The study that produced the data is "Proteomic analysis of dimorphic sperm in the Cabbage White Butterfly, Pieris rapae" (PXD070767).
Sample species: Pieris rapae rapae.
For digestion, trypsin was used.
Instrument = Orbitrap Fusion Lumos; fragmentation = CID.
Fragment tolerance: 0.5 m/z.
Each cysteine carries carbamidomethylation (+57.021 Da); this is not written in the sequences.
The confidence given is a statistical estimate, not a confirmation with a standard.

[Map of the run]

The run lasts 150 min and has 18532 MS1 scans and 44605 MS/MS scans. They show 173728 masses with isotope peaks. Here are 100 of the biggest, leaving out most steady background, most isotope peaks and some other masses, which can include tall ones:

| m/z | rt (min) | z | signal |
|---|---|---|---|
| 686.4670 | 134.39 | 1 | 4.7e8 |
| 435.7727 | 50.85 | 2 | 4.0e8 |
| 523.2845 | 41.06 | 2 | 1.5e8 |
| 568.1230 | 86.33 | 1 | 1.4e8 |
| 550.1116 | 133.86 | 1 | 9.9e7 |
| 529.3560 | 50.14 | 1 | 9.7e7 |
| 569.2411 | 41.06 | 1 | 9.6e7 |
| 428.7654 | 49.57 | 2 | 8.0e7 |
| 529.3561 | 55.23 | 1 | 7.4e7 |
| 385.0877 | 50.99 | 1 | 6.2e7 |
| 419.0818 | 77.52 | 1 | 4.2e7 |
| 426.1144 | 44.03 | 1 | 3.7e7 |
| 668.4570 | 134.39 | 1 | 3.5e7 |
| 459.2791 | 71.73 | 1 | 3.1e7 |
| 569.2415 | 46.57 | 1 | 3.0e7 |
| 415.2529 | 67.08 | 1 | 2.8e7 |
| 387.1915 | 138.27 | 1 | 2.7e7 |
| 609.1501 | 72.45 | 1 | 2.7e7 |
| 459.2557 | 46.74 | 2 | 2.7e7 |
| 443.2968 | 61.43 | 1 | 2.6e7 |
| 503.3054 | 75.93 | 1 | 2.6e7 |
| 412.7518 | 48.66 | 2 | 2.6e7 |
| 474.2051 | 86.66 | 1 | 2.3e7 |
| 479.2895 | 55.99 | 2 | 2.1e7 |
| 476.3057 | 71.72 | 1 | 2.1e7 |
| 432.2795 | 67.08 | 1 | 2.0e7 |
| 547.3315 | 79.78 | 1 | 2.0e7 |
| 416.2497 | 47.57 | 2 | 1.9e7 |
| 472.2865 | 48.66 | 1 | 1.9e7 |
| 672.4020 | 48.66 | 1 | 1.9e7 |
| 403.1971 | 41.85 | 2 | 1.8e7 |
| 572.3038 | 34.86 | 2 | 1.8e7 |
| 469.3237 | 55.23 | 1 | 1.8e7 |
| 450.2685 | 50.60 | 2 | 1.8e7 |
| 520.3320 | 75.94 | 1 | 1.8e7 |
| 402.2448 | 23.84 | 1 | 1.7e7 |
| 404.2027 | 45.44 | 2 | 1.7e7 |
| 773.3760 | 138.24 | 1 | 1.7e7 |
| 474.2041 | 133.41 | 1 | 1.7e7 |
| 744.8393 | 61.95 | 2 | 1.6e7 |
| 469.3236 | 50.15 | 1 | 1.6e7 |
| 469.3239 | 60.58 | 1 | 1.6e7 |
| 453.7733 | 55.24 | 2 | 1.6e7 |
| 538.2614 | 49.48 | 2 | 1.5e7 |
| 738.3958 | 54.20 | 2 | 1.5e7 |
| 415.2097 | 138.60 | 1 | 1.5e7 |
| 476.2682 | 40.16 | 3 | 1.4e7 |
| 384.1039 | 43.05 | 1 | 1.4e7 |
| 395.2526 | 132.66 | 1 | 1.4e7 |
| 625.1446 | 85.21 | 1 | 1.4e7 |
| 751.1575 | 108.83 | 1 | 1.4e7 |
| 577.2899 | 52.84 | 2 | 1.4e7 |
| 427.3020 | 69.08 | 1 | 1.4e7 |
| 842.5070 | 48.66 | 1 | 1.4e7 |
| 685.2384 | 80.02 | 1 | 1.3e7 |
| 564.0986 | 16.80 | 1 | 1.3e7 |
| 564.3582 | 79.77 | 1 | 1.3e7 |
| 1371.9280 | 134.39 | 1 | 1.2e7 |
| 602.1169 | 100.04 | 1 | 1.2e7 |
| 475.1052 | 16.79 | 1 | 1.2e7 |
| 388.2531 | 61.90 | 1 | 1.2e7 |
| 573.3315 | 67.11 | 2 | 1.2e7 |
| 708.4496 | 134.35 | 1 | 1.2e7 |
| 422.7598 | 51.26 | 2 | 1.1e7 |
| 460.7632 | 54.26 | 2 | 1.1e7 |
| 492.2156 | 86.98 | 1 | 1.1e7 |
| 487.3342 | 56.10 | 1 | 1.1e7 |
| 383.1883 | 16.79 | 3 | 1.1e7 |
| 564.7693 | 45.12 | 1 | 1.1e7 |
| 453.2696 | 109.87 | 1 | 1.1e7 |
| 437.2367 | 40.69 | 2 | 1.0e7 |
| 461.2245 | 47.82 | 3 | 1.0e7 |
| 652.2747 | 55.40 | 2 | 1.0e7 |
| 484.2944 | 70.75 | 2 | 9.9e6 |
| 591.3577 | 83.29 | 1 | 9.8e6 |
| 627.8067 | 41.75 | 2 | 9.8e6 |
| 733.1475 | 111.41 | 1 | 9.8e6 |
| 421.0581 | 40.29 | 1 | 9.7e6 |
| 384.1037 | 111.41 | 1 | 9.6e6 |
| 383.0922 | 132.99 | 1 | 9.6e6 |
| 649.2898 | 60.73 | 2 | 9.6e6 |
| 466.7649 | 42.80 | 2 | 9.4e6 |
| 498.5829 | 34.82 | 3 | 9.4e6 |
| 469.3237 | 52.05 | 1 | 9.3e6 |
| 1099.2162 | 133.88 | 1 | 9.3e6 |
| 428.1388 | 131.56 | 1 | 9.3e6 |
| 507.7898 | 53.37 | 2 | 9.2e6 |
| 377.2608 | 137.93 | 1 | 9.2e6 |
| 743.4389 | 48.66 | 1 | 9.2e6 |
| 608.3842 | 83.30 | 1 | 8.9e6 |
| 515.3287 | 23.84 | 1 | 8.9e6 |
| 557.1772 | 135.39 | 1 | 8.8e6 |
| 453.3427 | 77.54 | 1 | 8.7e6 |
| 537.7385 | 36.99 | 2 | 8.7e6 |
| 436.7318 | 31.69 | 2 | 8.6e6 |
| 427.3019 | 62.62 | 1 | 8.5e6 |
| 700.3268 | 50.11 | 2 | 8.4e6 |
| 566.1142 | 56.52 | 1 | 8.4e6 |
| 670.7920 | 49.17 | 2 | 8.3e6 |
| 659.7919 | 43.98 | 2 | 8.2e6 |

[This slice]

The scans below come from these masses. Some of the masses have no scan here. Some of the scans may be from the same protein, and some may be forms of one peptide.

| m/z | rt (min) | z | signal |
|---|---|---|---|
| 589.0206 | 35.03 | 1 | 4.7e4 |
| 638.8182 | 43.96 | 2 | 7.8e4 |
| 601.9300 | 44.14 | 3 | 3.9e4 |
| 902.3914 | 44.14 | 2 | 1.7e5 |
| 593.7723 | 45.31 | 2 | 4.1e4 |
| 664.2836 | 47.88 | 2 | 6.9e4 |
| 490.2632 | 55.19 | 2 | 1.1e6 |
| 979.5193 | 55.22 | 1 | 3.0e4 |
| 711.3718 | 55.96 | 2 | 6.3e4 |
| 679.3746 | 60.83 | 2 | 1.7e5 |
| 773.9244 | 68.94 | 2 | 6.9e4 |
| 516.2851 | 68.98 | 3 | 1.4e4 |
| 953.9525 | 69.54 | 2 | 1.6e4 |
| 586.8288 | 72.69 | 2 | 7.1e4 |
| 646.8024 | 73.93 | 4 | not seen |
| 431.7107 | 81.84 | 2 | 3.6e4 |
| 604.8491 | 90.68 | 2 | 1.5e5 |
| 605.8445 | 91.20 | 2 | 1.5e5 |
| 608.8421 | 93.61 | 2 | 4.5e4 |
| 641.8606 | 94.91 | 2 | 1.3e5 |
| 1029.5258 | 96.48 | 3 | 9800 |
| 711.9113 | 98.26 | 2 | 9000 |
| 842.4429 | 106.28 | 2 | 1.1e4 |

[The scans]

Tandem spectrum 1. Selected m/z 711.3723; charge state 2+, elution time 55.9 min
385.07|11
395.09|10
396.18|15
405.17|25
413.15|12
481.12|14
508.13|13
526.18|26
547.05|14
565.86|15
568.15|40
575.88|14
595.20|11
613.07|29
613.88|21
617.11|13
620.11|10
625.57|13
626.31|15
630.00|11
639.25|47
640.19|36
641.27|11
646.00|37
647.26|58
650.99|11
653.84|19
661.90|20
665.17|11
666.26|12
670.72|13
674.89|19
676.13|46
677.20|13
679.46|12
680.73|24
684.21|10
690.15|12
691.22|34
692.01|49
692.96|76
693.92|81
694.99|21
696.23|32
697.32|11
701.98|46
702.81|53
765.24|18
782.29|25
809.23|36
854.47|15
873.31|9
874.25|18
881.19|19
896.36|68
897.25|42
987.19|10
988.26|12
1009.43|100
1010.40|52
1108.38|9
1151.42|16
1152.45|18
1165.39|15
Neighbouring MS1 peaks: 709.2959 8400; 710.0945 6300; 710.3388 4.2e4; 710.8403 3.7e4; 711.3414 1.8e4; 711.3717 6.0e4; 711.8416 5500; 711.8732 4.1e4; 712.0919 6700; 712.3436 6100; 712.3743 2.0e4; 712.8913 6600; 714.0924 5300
First choice: AGQGVISLQYGSNK, probability 99%
Source protein: Transgelin (PIBRA_LOCUS916, A0A9P0SQD0, Pieris brassicae)
Peak identities: 385.07: a(5), 395.09: b(5)-H2O, 396.18: b(5)-NH3 or y(7)-H2O^2, 405.17: y(4) or y(7)^2, 413.15: b(5), 508.13: b(6)-H2O, 526.18: b(6), 568.15: y(5), 595.20: b(7)-H2O, 647.26: y(12)^2, 696.23: y(6), 697.32: y(6) 13C, 701.98: prec-H2O^2, 809.23: y(7), 854.47: b(9), 896.36: y(8), 897.25: y(8) 13C, 1009.43: y(9), 1010.40: y(9) 13C, 1108.38: y(10), 1165.39: y(11)

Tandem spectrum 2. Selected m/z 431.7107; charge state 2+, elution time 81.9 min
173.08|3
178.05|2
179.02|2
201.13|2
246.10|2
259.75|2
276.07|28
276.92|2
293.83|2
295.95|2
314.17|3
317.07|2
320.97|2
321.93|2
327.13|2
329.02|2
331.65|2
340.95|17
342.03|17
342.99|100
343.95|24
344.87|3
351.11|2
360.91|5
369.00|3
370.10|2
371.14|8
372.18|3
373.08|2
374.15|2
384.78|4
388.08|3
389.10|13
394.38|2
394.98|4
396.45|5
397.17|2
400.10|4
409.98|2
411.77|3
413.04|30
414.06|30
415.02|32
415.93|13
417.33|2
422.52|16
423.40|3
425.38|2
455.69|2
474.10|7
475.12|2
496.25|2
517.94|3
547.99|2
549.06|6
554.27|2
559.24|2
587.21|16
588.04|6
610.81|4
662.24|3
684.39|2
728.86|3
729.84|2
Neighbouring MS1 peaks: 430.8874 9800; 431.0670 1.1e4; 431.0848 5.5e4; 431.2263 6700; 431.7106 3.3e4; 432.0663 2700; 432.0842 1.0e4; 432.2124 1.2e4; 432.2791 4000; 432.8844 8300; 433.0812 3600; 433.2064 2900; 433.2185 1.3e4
First choice: SLICLPC, probability 80% / none of these, probability 20%
Source protein: Uncharacterized protein (PMACD_LOCUS9184, A0A821TNC1, Pieris macdunnoughi), if the peptide is right
Peak identities: 173.08: a(2), 276.07: y(2), 314.17: b(3), 371.14: y(3)-H2O, 389.10: y(3), 422.52: prec-H2O^2, 474.10: b(4), 475.12: b(4) 13C, 549.06: y(4), 587.21: b(5), 588.04: b(5) 13C, 662.24: y(5)

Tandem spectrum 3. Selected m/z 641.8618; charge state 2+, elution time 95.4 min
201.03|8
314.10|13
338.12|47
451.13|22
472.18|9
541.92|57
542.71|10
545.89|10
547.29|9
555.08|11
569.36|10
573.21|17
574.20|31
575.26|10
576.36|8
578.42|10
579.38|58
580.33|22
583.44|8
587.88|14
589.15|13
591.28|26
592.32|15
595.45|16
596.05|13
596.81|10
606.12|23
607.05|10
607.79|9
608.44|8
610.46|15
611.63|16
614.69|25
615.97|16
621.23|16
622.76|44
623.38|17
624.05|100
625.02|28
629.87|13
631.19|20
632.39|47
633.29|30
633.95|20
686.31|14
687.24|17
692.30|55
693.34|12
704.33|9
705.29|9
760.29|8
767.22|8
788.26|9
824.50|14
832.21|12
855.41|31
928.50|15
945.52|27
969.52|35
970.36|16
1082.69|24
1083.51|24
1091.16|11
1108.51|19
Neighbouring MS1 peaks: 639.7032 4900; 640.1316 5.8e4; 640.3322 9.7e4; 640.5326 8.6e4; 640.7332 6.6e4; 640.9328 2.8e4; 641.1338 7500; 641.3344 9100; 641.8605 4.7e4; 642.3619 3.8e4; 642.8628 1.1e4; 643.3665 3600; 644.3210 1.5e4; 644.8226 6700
First choice: SILNYLQLYR, probability 99%
Source protein: Uncharacterized protein (PMACD_LOCUS12327, A0A821VRT6, Pieris macdunnoughi)
Peak identities: 201.03: b(2), 314.10: b(3), 338.12: y(2), 451.13: y(3), 541.92: y(8)^2, 573.21: b(5)-H2O, 574.20: b(5)-NH3, 575.26: b(5)-NH3 13C, 579.38: y(4), 580.33: y(4) 13C, 591.28: b(5), 632.39: prec-H2O^2, 686.31: b(6)-H2O, 692.30: y(5), 693.34: y(5) 13C, 704.33: b(6), 855.41: y(6), 928.50: b(8)-NH3, 945.52: b(8), 969.52: y(7), 970.36: y(7) 13C, 1082.69: y(8), 1108.51: b(9)

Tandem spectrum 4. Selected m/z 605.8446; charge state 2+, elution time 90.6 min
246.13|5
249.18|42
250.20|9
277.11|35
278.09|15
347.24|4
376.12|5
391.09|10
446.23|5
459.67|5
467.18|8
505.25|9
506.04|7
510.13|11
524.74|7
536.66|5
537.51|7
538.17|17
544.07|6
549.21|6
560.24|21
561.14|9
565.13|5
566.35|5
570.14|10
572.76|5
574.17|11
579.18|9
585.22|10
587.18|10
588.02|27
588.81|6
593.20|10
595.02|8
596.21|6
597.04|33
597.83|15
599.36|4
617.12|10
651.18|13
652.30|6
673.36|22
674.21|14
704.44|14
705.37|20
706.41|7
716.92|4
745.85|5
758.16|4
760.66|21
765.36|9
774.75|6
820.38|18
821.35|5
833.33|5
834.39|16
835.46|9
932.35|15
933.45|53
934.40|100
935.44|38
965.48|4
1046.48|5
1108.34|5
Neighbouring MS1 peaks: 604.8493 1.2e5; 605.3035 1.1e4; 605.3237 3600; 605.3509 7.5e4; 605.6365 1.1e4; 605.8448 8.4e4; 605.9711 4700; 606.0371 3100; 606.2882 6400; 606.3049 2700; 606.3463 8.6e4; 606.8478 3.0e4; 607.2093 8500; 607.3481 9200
First choice: IYNFLNSLVK, probability 99%
Source protein: Uncharacterized protein (PMACD_LOCUS12327, A0A821VRT6, Pieris macdunnoughi)
Peak identities: 246.13: y(2), 249.18: a(2), 277.11: b(2), 391.09: b(3), 446.23: y(4), 510.13: a(4), 538.17: b(4), 549.21: y(9)^2, 560.24: y(5), 561.14: y(5) 13C, 597.04: prec-H2O^2, 651.18: b(5), 652.30: b(5) 13C, 673.36: y(6), 765.36: b(6), 820.38: y(7), 821.35: y(7) 13C, 834.39: b(7)-H2O, 835.46: b(7)-H2O 13C, 934.40: y(8), 935.44: y(8) 13C, 965.48: b(8), 1046.48: b(9)-H2O

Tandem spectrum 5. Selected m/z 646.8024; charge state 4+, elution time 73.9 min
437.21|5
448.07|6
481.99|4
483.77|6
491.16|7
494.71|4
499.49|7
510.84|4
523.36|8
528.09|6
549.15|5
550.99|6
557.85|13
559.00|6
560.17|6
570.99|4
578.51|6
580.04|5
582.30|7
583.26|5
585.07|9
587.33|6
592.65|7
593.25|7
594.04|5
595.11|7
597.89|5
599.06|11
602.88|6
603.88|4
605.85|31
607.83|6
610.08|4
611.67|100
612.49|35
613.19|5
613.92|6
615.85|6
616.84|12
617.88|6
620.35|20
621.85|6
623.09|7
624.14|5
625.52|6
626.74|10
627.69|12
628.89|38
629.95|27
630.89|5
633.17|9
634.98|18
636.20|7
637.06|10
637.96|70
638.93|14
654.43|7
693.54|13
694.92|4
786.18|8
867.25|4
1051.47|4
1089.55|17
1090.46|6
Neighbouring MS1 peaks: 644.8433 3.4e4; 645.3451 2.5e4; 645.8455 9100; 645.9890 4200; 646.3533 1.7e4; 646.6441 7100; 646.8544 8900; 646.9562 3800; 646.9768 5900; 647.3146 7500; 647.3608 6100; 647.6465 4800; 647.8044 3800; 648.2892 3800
First choice: unidentified

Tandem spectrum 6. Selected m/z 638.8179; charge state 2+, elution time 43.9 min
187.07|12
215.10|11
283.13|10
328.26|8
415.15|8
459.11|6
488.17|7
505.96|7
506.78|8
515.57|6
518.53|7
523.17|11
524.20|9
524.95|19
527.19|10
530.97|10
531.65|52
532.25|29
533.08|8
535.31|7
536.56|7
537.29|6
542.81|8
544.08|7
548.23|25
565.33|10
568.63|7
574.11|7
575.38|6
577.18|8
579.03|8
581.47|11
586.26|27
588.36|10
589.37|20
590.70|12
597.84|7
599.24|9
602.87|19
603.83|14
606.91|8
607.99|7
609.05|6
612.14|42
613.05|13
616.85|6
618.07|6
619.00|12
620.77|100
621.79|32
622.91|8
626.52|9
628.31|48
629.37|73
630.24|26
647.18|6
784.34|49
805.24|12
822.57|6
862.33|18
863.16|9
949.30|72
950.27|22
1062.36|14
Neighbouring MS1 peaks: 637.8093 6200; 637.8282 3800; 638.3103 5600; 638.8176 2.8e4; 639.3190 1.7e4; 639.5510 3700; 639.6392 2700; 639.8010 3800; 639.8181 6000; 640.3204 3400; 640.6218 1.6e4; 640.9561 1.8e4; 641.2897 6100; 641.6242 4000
First choice: TLISGGCEGQVR, probability 98%
Source protein: Cilia- and flagella-associated protein 52 (PIBRA_LOCUS979, A0A9P0SLT3, Pieris brassicae)
Peak identities: 187.07: a(2), 215.10: b(2), 328.26: b(3), 415.15: b(4), 459.11: y(4), 531.65: y(10)^2, 588.36: y(5) or y(11)^2, 629.37: prec-H2O^2, 805.24: y(7), 862.33: y(8), 863.16: y(8) 13C, 949.30: y(9), 950.27: y(9) 13C, 1062.36: y(10)

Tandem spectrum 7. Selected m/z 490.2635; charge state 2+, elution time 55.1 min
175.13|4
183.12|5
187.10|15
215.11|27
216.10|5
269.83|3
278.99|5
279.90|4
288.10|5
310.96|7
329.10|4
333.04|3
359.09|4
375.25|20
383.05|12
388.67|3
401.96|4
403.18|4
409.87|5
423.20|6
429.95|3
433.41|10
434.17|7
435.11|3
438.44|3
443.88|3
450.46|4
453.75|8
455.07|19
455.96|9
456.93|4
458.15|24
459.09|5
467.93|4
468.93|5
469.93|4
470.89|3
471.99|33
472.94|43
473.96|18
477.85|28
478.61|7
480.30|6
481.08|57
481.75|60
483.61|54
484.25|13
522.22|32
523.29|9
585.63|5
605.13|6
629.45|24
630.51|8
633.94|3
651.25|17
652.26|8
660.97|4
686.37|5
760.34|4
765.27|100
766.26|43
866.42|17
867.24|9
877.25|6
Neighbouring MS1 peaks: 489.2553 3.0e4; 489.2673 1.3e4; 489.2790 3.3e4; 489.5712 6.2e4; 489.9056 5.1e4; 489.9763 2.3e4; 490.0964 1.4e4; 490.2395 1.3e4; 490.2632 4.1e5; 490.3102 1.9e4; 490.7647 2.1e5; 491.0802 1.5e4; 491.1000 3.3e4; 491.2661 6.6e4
First choice: ITNEFSLR, probability 99%
Source protein: Uncharacterized protein (PMACD_LOCUS12327, A0A821VRT6, Pieris macdunnoughi)
Peak identities: 175.13: y(1), 187.10: a(2), 215.11: b(2), 288.10: y(2), 329.10: b(3), 375.25: y(3), 383.05: y(6)^2, 458.15: b(4), 459.09: b(4) 13C, 481.08: prec-H2O^2, 522.22: y(4), 523.29: y(4) 13C, 605.13: b(5), 651.25: y(5), 652.26: y(5) 13C, 765.27: y(6), 766.26: y(6) 13C, 866.42: y(7), 867.24: y(7) 13C

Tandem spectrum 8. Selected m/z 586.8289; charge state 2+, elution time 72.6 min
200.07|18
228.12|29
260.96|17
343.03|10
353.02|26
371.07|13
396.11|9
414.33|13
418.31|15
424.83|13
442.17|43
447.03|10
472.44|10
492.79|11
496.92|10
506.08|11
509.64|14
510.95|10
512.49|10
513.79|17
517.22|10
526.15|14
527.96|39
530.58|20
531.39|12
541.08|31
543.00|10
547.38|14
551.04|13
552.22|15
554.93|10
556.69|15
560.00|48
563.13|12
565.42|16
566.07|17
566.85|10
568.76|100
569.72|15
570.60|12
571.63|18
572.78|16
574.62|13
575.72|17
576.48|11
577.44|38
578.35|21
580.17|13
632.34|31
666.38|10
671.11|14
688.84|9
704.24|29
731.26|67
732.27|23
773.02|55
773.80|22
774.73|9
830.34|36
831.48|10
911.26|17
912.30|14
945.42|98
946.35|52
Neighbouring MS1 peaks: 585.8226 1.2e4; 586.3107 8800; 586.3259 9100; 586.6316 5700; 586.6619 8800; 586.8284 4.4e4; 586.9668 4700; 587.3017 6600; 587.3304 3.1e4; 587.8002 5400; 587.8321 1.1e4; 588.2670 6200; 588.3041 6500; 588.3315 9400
First choice: NLDVVDVTLGK, probability 99%
Source protein: Cilia- and flagella-associated protein 52 (PIBRA_LOCUS979, A0A9P0SLT3, Pieris brassicae)
Peak identities: 200.07: a(2), 228.12: b(2), 343.03: b(3), 418.31: y(4), 442.17: b(4), 517.22: y(5), 541.08: b(5), 577.44: prec-H2O^2, 632.34: y(6), 731.26: y(7), 732.27: y(7) 13C, 830.34: y(8), 831.48: y(8) 13C, 945.42: y(9), 946.35: y(9) 13C

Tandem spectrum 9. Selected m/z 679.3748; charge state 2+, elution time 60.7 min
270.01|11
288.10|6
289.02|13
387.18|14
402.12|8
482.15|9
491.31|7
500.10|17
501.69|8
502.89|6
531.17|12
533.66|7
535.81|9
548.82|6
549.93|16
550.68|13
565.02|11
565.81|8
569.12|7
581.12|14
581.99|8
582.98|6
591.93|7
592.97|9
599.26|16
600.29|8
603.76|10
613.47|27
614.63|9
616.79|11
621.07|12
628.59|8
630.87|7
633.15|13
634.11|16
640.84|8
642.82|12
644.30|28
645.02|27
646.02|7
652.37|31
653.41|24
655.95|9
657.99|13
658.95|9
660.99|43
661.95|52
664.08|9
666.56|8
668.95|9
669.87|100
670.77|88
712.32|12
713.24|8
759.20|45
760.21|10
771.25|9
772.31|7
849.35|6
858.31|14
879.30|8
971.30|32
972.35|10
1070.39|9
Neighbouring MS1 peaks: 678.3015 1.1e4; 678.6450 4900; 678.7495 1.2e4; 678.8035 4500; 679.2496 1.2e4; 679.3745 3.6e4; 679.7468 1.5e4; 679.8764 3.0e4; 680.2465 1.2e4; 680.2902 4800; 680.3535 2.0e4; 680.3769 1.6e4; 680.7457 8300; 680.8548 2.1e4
First choice: SSLVLVNNEINR, probability 99%
Source protein: Uncharacterized protein (PMACD_LOCUS3255, A0A821P6G8, Pieris macdunnoughi)
Peak identities: 270.01: b(3)-H2O, 288.10: b(3), 289.02: y(2), 387.18: b(4), 402.12: y(3), 482.15: b(5)-H2O, 500.10: b(5), 531.17: y(4), 535.81: y(9)^2, 581.12: b(6)-H2O, 599.26: b(6), 600.29: b(6) 13C, 645.02: y(5), 646.02: y(5) 13C, 759.20: y(6), 760.21: y(6) 13C, 858.31: y(7), 971.30: y(8), 972.35: y(8) 13C, 1070.39: y(9)

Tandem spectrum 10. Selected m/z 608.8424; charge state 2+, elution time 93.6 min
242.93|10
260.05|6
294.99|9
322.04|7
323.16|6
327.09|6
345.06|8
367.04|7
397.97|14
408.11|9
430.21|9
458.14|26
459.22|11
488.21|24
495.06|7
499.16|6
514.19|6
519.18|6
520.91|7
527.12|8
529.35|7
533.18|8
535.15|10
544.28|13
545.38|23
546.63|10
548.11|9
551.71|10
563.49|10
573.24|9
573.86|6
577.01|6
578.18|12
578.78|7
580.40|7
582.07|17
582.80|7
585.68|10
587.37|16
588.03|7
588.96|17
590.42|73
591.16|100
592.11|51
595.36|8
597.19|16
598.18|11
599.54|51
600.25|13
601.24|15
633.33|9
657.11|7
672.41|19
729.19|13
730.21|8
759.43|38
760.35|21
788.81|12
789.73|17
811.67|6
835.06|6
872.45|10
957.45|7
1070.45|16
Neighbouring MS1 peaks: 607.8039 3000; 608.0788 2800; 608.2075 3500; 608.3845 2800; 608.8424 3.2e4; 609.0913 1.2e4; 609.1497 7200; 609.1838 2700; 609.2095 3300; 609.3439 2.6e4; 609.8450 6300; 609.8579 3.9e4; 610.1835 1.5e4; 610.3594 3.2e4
First choice: [Acetyl]-SSQLSAIDLLK, probability 99%
Source protein: NADH dehydrogenase [ubiquinone] 1 subunit C2 (PMACD_LOCUS6880, A0A821S0N9, Pieris macdunnoughi)
Peak identities: 260.05: y(2), 327.09: b(3)-H2O, 345.06: b(3), 430.21: a(4), 458.14: b(4), 459.22: b(4) 13C, 488.21: y(4), 527.12: b(5)-H2O, 544.28: y(10)^2, 545.38: b(5), 599.54: prec-H2O^2, 601.24: y(5), 672.41: y(6), 729.19: b(7), 730.21: b(7) 13C, 759.43: y(7), 760.35: y(7) 13C, 872.45: y(8), 957.45: b(9), 1070.45: b(10)

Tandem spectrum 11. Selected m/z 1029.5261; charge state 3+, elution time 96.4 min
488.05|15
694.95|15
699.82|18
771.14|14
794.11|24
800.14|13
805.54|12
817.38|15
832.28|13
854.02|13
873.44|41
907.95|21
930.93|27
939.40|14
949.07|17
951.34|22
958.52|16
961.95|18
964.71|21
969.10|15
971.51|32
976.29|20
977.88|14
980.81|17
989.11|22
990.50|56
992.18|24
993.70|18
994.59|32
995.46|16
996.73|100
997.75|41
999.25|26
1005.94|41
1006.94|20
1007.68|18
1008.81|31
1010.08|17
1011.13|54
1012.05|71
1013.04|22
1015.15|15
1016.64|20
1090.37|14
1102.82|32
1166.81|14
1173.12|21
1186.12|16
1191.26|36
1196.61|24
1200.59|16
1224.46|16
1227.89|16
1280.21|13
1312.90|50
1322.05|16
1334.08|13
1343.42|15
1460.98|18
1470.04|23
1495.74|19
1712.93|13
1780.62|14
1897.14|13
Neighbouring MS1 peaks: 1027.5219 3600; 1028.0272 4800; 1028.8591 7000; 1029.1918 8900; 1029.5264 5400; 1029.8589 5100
First choice: TALLGPDAKPDELNVVQVETMCLQDSIK isolated at M+2, probability 55% / none of these, probability 45%
Source protein: Nucleoplasmin core domain-containing protein (PIBRA_LOCUS12746, A0A9P0TY20, Pieris brassicae), if the peptide is right
Peak identities: 817.38: b(16)^2, 873.44: y(15)-H2O^2 or b(17)-NH3^2, 930.93: b(18)^2, 939.40: y(16)^2, 964.71: b(10), 971.51: y(26)^3, 994.59: y(8), 995.46: y(8) 13C, 1102.82: b(21)-H2O^2, 1191.26: b(22)^2, 1224.46: y(10), 1460.98: b(27)-H2O^2, 1470.04: b(27)^2

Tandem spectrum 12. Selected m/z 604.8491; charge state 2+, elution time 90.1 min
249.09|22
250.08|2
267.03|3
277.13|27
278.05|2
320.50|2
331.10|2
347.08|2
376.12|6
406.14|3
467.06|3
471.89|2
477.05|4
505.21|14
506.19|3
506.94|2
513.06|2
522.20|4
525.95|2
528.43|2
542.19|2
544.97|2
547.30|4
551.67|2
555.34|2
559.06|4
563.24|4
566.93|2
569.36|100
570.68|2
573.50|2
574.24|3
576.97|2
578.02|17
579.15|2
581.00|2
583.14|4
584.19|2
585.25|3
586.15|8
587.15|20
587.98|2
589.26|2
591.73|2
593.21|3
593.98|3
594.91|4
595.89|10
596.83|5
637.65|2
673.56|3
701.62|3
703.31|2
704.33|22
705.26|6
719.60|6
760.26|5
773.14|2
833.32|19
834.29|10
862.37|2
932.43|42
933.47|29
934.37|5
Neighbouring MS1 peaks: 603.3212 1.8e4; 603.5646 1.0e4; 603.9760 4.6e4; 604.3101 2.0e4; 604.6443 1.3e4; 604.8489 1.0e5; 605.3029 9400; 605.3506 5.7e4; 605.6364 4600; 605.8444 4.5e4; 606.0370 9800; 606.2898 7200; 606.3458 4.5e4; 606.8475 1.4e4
First choice: YLVEPFLSLK, probability 40% / none of these, probability 60%
Source protein: Uncharacterized protein (PMACD_LOCUS12327, A0A821VRT6, Pieris macdunnoughi), if the peptide is right
Peak identities: 249.09: a(2), 277.13: b(2), 376.12: b(3), 505.21: b(4), 506.19: b(4) 13C, 574.24: a(5), 595.89: prec-H2O^2, 704.33: y(6), 705.26: y(6) 13C, 833.32: y(7), 834.29: y(7) 13C, 862.37: b(7), 932.43: y(8), 933.47: y(8) 13C

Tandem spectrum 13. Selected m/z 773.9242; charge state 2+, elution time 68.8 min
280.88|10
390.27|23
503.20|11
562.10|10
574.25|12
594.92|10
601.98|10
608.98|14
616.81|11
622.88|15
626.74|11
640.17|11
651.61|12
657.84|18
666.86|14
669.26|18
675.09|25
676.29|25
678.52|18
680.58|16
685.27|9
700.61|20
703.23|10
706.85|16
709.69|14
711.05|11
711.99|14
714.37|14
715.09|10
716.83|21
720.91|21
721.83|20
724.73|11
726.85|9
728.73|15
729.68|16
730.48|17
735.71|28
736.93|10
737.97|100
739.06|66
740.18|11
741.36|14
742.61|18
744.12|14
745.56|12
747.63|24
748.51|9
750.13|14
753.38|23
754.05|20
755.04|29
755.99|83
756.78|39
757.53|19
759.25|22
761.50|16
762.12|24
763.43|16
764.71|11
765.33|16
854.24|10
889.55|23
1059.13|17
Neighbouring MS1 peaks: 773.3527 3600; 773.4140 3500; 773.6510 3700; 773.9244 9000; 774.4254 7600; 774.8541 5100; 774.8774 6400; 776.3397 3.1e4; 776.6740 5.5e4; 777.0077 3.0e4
First choice: LTTGDAVTLTALSQR, probability 90%
Source protein: Cilia- and flagella-associated protein 52 (PIBRA_LOCUS979, A0A9P0SLT3, Pieris brassicae)
Peak identities: 390.27: y(3), 503.20: y(4), 574.25: y(5), 741.36: b(8)-H2O, 759.25: b(8), 889.55: y(8)

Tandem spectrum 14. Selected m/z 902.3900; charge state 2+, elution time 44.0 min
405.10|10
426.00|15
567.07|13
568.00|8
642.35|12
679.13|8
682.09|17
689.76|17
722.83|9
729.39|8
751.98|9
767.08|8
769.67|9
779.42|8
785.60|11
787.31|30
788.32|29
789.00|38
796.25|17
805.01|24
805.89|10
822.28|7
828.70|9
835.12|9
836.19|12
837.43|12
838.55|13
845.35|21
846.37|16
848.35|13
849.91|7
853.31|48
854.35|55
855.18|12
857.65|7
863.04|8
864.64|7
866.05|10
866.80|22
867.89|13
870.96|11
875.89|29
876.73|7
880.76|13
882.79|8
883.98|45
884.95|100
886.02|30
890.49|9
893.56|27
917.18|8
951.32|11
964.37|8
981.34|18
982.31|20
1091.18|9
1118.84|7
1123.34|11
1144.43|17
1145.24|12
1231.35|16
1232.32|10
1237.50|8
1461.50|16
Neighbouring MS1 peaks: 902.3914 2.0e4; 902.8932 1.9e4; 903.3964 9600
First choice: ETIDNSYQGNDYQTR, probability 99%
Source protein: a variant or close relative of Uncharacterized protein (PMACD_LOCUS12327, A0A821VRT6, Pieris macdunnoughi)
Peak identities: 567.07: y(4), 682.09: y(5), 787.31: y(13)^2, 796.25: y(6), 853.31: y(7), 893.56: prec-H2O^2, 951.32: b(8), 981.34: y(8), 1144.43: y(9), 1145.24: y(9) 13C, 1231.35: y(10), 1232.32: y(10) 13C, 1237.50: b(11)

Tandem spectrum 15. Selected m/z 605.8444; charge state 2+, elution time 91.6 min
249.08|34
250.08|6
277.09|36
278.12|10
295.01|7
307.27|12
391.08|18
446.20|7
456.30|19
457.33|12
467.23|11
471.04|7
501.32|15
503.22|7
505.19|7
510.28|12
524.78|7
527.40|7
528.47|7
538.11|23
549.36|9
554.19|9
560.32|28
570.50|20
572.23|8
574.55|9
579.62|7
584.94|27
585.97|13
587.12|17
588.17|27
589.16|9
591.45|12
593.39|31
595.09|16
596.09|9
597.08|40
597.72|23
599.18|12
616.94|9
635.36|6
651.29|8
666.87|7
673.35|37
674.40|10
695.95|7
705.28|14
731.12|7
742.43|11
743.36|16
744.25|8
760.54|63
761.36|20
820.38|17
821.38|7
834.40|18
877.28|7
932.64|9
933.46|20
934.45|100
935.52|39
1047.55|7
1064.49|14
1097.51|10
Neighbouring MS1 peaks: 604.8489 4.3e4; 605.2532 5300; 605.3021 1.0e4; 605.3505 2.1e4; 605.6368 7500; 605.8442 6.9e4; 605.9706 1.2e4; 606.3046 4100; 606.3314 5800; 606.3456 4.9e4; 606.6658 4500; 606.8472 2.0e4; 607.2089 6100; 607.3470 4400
Same precursor as scan 4. Shared peaks include scan 4's b(4), b(5), y(4), y(5), y(6), y(7), y(8) and y(9)^2.
First choice: IYNFLNSLVK, probability 99%
Source protein: Uncharacterized protein (PMACD_LOCUS12327, A0A821VRT6, Pieris macdunnoughi)
Peak identities: 249.08: a(2), 277.09: b(2), 391.08: b(3), 446.20: y(4), 510.28: a(4), 538.11: b(4), 549.36: y(9)^2, 560.32: y(5), 597.08: prec-H2O^2, 651.29: b(5), 673.35: y(6), 674.40: y(6) 13C, 820.38: y(7), 821.38: y(7) 13C, 834.40: b(7)-H2O, 934.45: y(8), 935.52: y(8) 13C, 1047.55: b(9)-NH3, 1064.49: b(9), 1097.51: y(9)

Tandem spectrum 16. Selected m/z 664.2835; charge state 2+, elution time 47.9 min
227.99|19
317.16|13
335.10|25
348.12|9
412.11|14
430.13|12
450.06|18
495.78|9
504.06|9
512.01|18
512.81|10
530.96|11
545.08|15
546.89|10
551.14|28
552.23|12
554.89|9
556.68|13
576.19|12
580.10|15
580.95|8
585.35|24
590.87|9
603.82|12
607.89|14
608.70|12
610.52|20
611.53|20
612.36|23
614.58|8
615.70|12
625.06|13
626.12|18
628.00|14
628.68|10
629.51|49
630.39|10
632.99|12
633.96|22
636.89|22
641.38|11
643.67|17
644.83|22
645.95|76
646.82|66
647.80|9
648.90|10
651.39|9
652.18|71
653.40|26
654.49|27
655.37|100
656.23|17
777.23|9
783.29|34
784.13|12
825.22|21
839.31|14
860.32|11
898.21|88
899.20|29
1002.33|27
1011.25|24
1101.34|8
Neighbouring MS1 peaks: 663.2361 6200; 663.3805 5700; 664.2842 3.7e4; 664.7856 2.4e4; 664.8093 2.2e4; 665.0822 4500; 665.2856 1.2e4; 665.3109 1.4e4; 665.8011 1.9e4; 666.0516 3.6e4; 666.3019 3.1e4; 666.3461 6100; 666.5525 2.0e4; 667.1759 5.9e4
First choice: GTSALDMTTDCR, probability 99%
Source protein: Cilia- and flagella-associated protein 52 (PIBRA_LOCUS979, A0A9P0SLT3, Pieris brassicae)
Peak identities: 227.99: b(3)-H2O, 317.16: b(4), 335.10: y(2), 412.11: b(5)-H2O, 430.13: b(5), 450.06: y(3), 545.08: b(6), 551.14: y(4), 552.23: y(4) 13C, 585.35: y(10)^2, 652.18: y(5), 655.37: prec-H2O^2, 777.23: b(8), 783.29: y(6), 784.13: y(6) 13C, 860.32: b(9)-H2O, 898.21: y(7), 899.20: y(7) 13C, 1011.25: y(8)

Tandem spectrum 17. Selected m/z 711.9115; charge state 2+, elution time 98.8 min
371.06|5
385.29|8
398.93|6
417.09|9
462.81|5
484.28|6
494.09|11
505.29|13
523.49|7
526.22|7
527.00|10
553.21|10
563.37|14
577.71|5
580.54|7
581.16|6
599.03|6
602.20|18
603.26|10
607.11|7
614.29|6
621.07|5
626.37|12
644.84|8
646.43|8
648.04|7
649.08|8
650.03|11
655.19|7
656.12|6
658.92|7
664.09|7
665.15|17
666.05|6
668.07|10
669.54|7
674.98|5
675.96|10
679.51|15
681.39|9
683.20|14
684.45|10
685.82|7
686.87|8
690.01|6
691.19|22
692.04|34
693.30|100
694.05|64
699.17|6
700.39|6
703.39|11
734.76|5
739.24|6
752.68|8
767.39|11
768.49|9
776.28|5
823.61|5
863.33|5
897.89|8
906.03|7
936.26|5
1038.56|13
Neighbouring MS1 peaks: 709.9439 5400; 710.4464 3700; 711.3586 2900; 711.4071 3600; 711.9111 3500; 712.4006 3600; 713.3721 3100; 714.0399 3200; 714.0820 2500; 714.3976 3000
First choice: IADILEPWVPIR isolated at M+1, probability 55% / none of these, probability 45%
Source protein: NADH dehydrogenase [ubiquinone] 1 subunit C2 (PMACD_LOCUS6880, A0A821S0N9, Pieris macdunnoughi), if the peptide is right
Peak identities: 385.29: y(3), 484.28: y(4), 505.29: y(8)^2, 526.22: b(5), 767.39: y(6)

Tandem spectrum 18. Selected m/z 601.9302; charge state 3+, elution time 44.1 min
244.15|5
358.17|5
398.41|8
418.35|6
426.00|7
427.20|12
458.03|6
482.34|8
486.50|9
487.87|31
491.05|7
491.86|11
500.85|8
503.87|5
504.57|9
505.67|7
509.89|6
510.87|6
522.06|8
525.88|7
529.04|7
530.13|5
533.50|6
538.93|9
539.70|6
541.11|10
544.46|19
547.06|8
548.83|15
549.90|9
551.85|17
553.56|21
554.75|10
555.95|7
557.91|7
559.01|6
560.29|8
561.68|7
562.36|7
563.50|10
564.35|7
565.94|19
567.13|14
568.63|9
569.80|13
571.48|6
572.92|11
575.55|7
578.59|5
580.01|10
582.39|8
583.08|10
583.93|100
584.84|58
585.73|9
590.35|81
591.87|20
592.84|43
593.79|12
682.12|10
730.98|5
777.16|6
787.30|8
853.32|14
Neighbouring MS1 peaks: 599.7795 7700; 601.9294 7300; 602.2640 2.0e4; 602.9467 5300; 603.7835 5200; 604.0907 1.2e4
Same neutral mass as scan 14, in a different charge state and at about the same time. The peaks in common include that scan's y(5), y(7) and y(13)^2.
First choice: ETIDNSYQGNDYQTR, probability 90%
Source protein: a variant or close relative of Uncharacterized protein (PMACD_LOCUS12327, A0A821VRT6, Pieris macdunnoughi)
Peak identities: 427.20: y(7)^2, 491.05: y(8)^2, 504.57: b(9)^2, 561.68: b(10)^2, 572.92: y(9)^2 or b(5), 682.12: y(5), 787.30: y(13)^2, 853.32: y(7)

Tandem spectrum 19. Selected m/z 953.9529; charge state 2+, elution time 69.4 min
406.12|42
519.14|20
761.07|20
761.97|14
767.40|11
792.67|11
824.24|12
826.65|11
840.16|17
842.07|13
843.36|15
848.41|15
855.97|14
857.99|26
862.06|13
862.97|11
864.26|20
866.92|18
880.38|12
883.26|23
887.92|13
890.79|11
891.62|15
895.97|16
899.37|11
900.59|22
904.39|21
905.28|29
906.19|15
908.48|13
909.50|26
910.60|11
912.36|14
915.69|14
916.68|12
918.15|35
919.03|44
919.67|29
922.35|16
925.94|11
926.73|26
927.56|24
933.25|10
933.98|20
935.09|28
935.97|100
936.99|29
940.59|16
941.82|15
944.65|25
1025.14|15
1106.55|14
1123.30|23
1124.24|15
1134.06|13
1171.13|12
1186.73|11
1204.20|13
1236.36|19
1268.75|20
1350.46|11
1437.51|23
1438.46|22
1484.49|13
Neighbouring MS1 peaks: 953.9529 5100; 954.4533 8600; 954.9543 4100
First choice: LAATISNICDEAEICAR, probability 99%
Source protein: Radial spoke head protein 9 homolog (PMACD_LOCUS15884, A0A821XVV9, Pieris macdunnoughi)
Peak identities: 406.12: y(3), 519.14: y(4), 848.41: y(7), 1123.30: y(9), 1124.24: y(9) 13C, 1236.36: y(10), 1350.46: y(11), 1437.51: y(12), 1438.46: y(12) 13C

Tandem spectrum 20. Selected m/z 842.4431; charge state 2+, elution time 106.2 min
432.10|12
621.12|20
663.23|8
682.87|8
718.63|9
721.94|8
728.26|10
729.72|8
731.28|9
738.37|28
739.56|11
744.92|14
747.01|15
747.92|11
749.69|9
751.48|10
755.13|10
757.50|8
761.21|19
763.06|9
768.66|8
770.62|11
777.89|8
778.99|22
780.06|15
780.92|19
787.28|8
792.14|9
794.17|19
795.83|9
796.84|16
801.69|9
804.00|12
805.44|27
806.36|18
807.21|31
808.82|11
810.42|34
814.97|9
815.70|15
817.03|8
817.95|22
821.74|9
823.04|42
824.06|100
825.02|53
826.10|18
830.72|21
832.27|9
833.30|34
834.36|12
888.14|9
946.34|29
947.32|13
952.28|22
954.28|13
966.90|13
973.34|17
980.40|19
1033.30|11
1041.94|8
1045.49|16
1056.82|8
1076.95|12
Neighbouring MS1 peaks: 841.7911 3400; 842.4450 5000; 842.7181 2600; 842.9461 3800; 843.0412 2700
First choice: [Gln->pyro-Glu]-QNLNSVVICLQSLGR, probability 45% / none of these, probability 55%
Source protein: Transgelin (PIBRA_LOCUS916, A0A9P0SQD0, Pieris brassicae), if the peptide is right
Peak identities: 432.10: y(4), 621.12: b(6)-H2O, 738.37: b(7), 739.56: b(7) 13C, 777.89: y(14)-H2O^2, 787.28: y(14)^2, 946.34: y(8), 947.32: y(8) 13C, 1045.49: y(9)

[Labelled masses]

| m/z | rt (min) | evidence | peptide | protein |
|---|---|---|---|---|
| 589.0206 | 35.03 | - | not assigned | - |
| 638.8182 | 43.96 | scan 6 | TLISGGCEGQVR | Cilia- and flagella-associated protein 52 (A0A9P0SLT3) |
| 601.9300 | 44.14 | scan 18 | ETIDNSYQGNDYQTR | a variant or close relative of Uncharacterized protein (A0A821VRT6) |
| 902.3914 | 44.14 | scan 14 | ETIDNSYQGNDYQTR | a variant or close relative of Uncharacterized protein (A0A821VRT6) |
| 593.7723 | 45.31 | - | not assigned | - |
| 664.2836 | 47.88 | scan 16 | GTSALDMTTDCR | Cilia- and flagella-associated protein 52 (A0A9P0SLT3) |
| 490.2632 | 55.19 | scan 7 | ITNEFSLR | Uncharacterized protein (A0A821VRT6) |
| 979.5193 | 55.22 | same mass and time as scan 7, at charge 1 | ITNEFSLR | Uncharacterized protein (A0A821VRT6) |
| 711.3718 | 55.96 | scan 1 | AGQGVISLQYGSNK | Transgelin (A0A9P0SQD0) |
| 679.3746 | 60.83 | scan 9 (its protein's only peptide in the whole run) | SSLVLVNNEINR | Uncharacterized protein (A0A821P6G8) (rests on one peptide) |
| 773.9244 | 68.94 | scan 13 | LTTGDAVTLTALSQR | Cilia- and flagella-associated protein 52 (A0A9P0SLT3) |
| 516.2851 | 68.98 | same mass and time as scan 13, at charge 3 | LTTGDAVTLTALSQR | Cilia- and flagella-associated protein 52 (A0A9P0SLT3) |
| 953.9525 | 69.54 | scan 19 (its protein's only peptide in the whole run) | LAATISNICDEAEICAR | Radial spoke head protein 9 homolog (A0A821XVV9) (rests on one peptide) |
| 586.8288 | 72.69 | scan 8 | NLDVVDVTLGK | Cilia- and flagella-associated protein 52 (A0A9P0SLT3) |
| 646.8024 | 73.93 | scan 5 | not assigned | - |
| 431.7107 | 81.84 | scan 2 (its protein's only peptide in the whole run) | SLICLPC (uncertain) | Uncharacterized protein (A0A821TNC1), if the peptide is right (rests on one peptide) |
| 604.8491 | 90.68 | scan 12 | YLVEPFLSLK (only a guess) | Uncharacterized protein (A0A821VRT6), if the peptide is right |
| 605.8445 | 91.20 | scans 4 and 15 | IYNFLNSLVK | Uncharacterized protein (A0A821VRT6) |
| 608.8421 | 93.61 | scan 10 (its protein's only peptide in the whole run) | [Acetyl]-SSQLSAIDLLK | NADH dehydrogenase [ubiquinone] 1 subunit C2 (A0A821S0N9) (rests on one peptide) |
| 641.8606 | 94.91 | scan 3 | SILNYLQLYR | Uncharacterized protein (A0A821VRT6) |
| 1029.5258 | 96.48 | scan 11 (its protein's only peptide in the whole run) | TALLGPDAKPDELNVVQVETMCLQDSIK isolated at M+2 (uncertain) | Nucleoplasmin core domain-containing protein (A0A9P0TY20), if the peptide is right (rests on one peptide) |
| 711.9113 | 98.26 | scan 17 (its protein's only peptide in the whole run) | IADILEPWVPIR isolated at M+1 (uncertain) | NADH dehydrogenase [ubiquinone] 1 subunit C2 (A0A821S0N9), if the peptide is right (rests on one peptide) |
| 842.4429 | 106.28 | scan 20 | [Gln->pyro-Glu]-QNLNSVVICLQSLGR (only a guess) | Transgelin (A0A9P0SQD0), if the peptide is right |

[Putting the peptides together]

- Scans 3, 4, 7, 14, 15 and 18: 4 peptides of Uncharacterized protein (PMACD_LOCUS12327, A0A821VRT6, Pieris macdunnoughi) or of its close relatives. Scan 12 may belong here too.
- Scans 6, 8, 13 and 16: 4 peptides of Cilia- and flagella-associated protein 52 (PIBRA_LOCUS979, A0A9P0SLT3, Pieris brassicae). These scans cover residues 148-162, 185-195 and 457-480 of its 777 residues.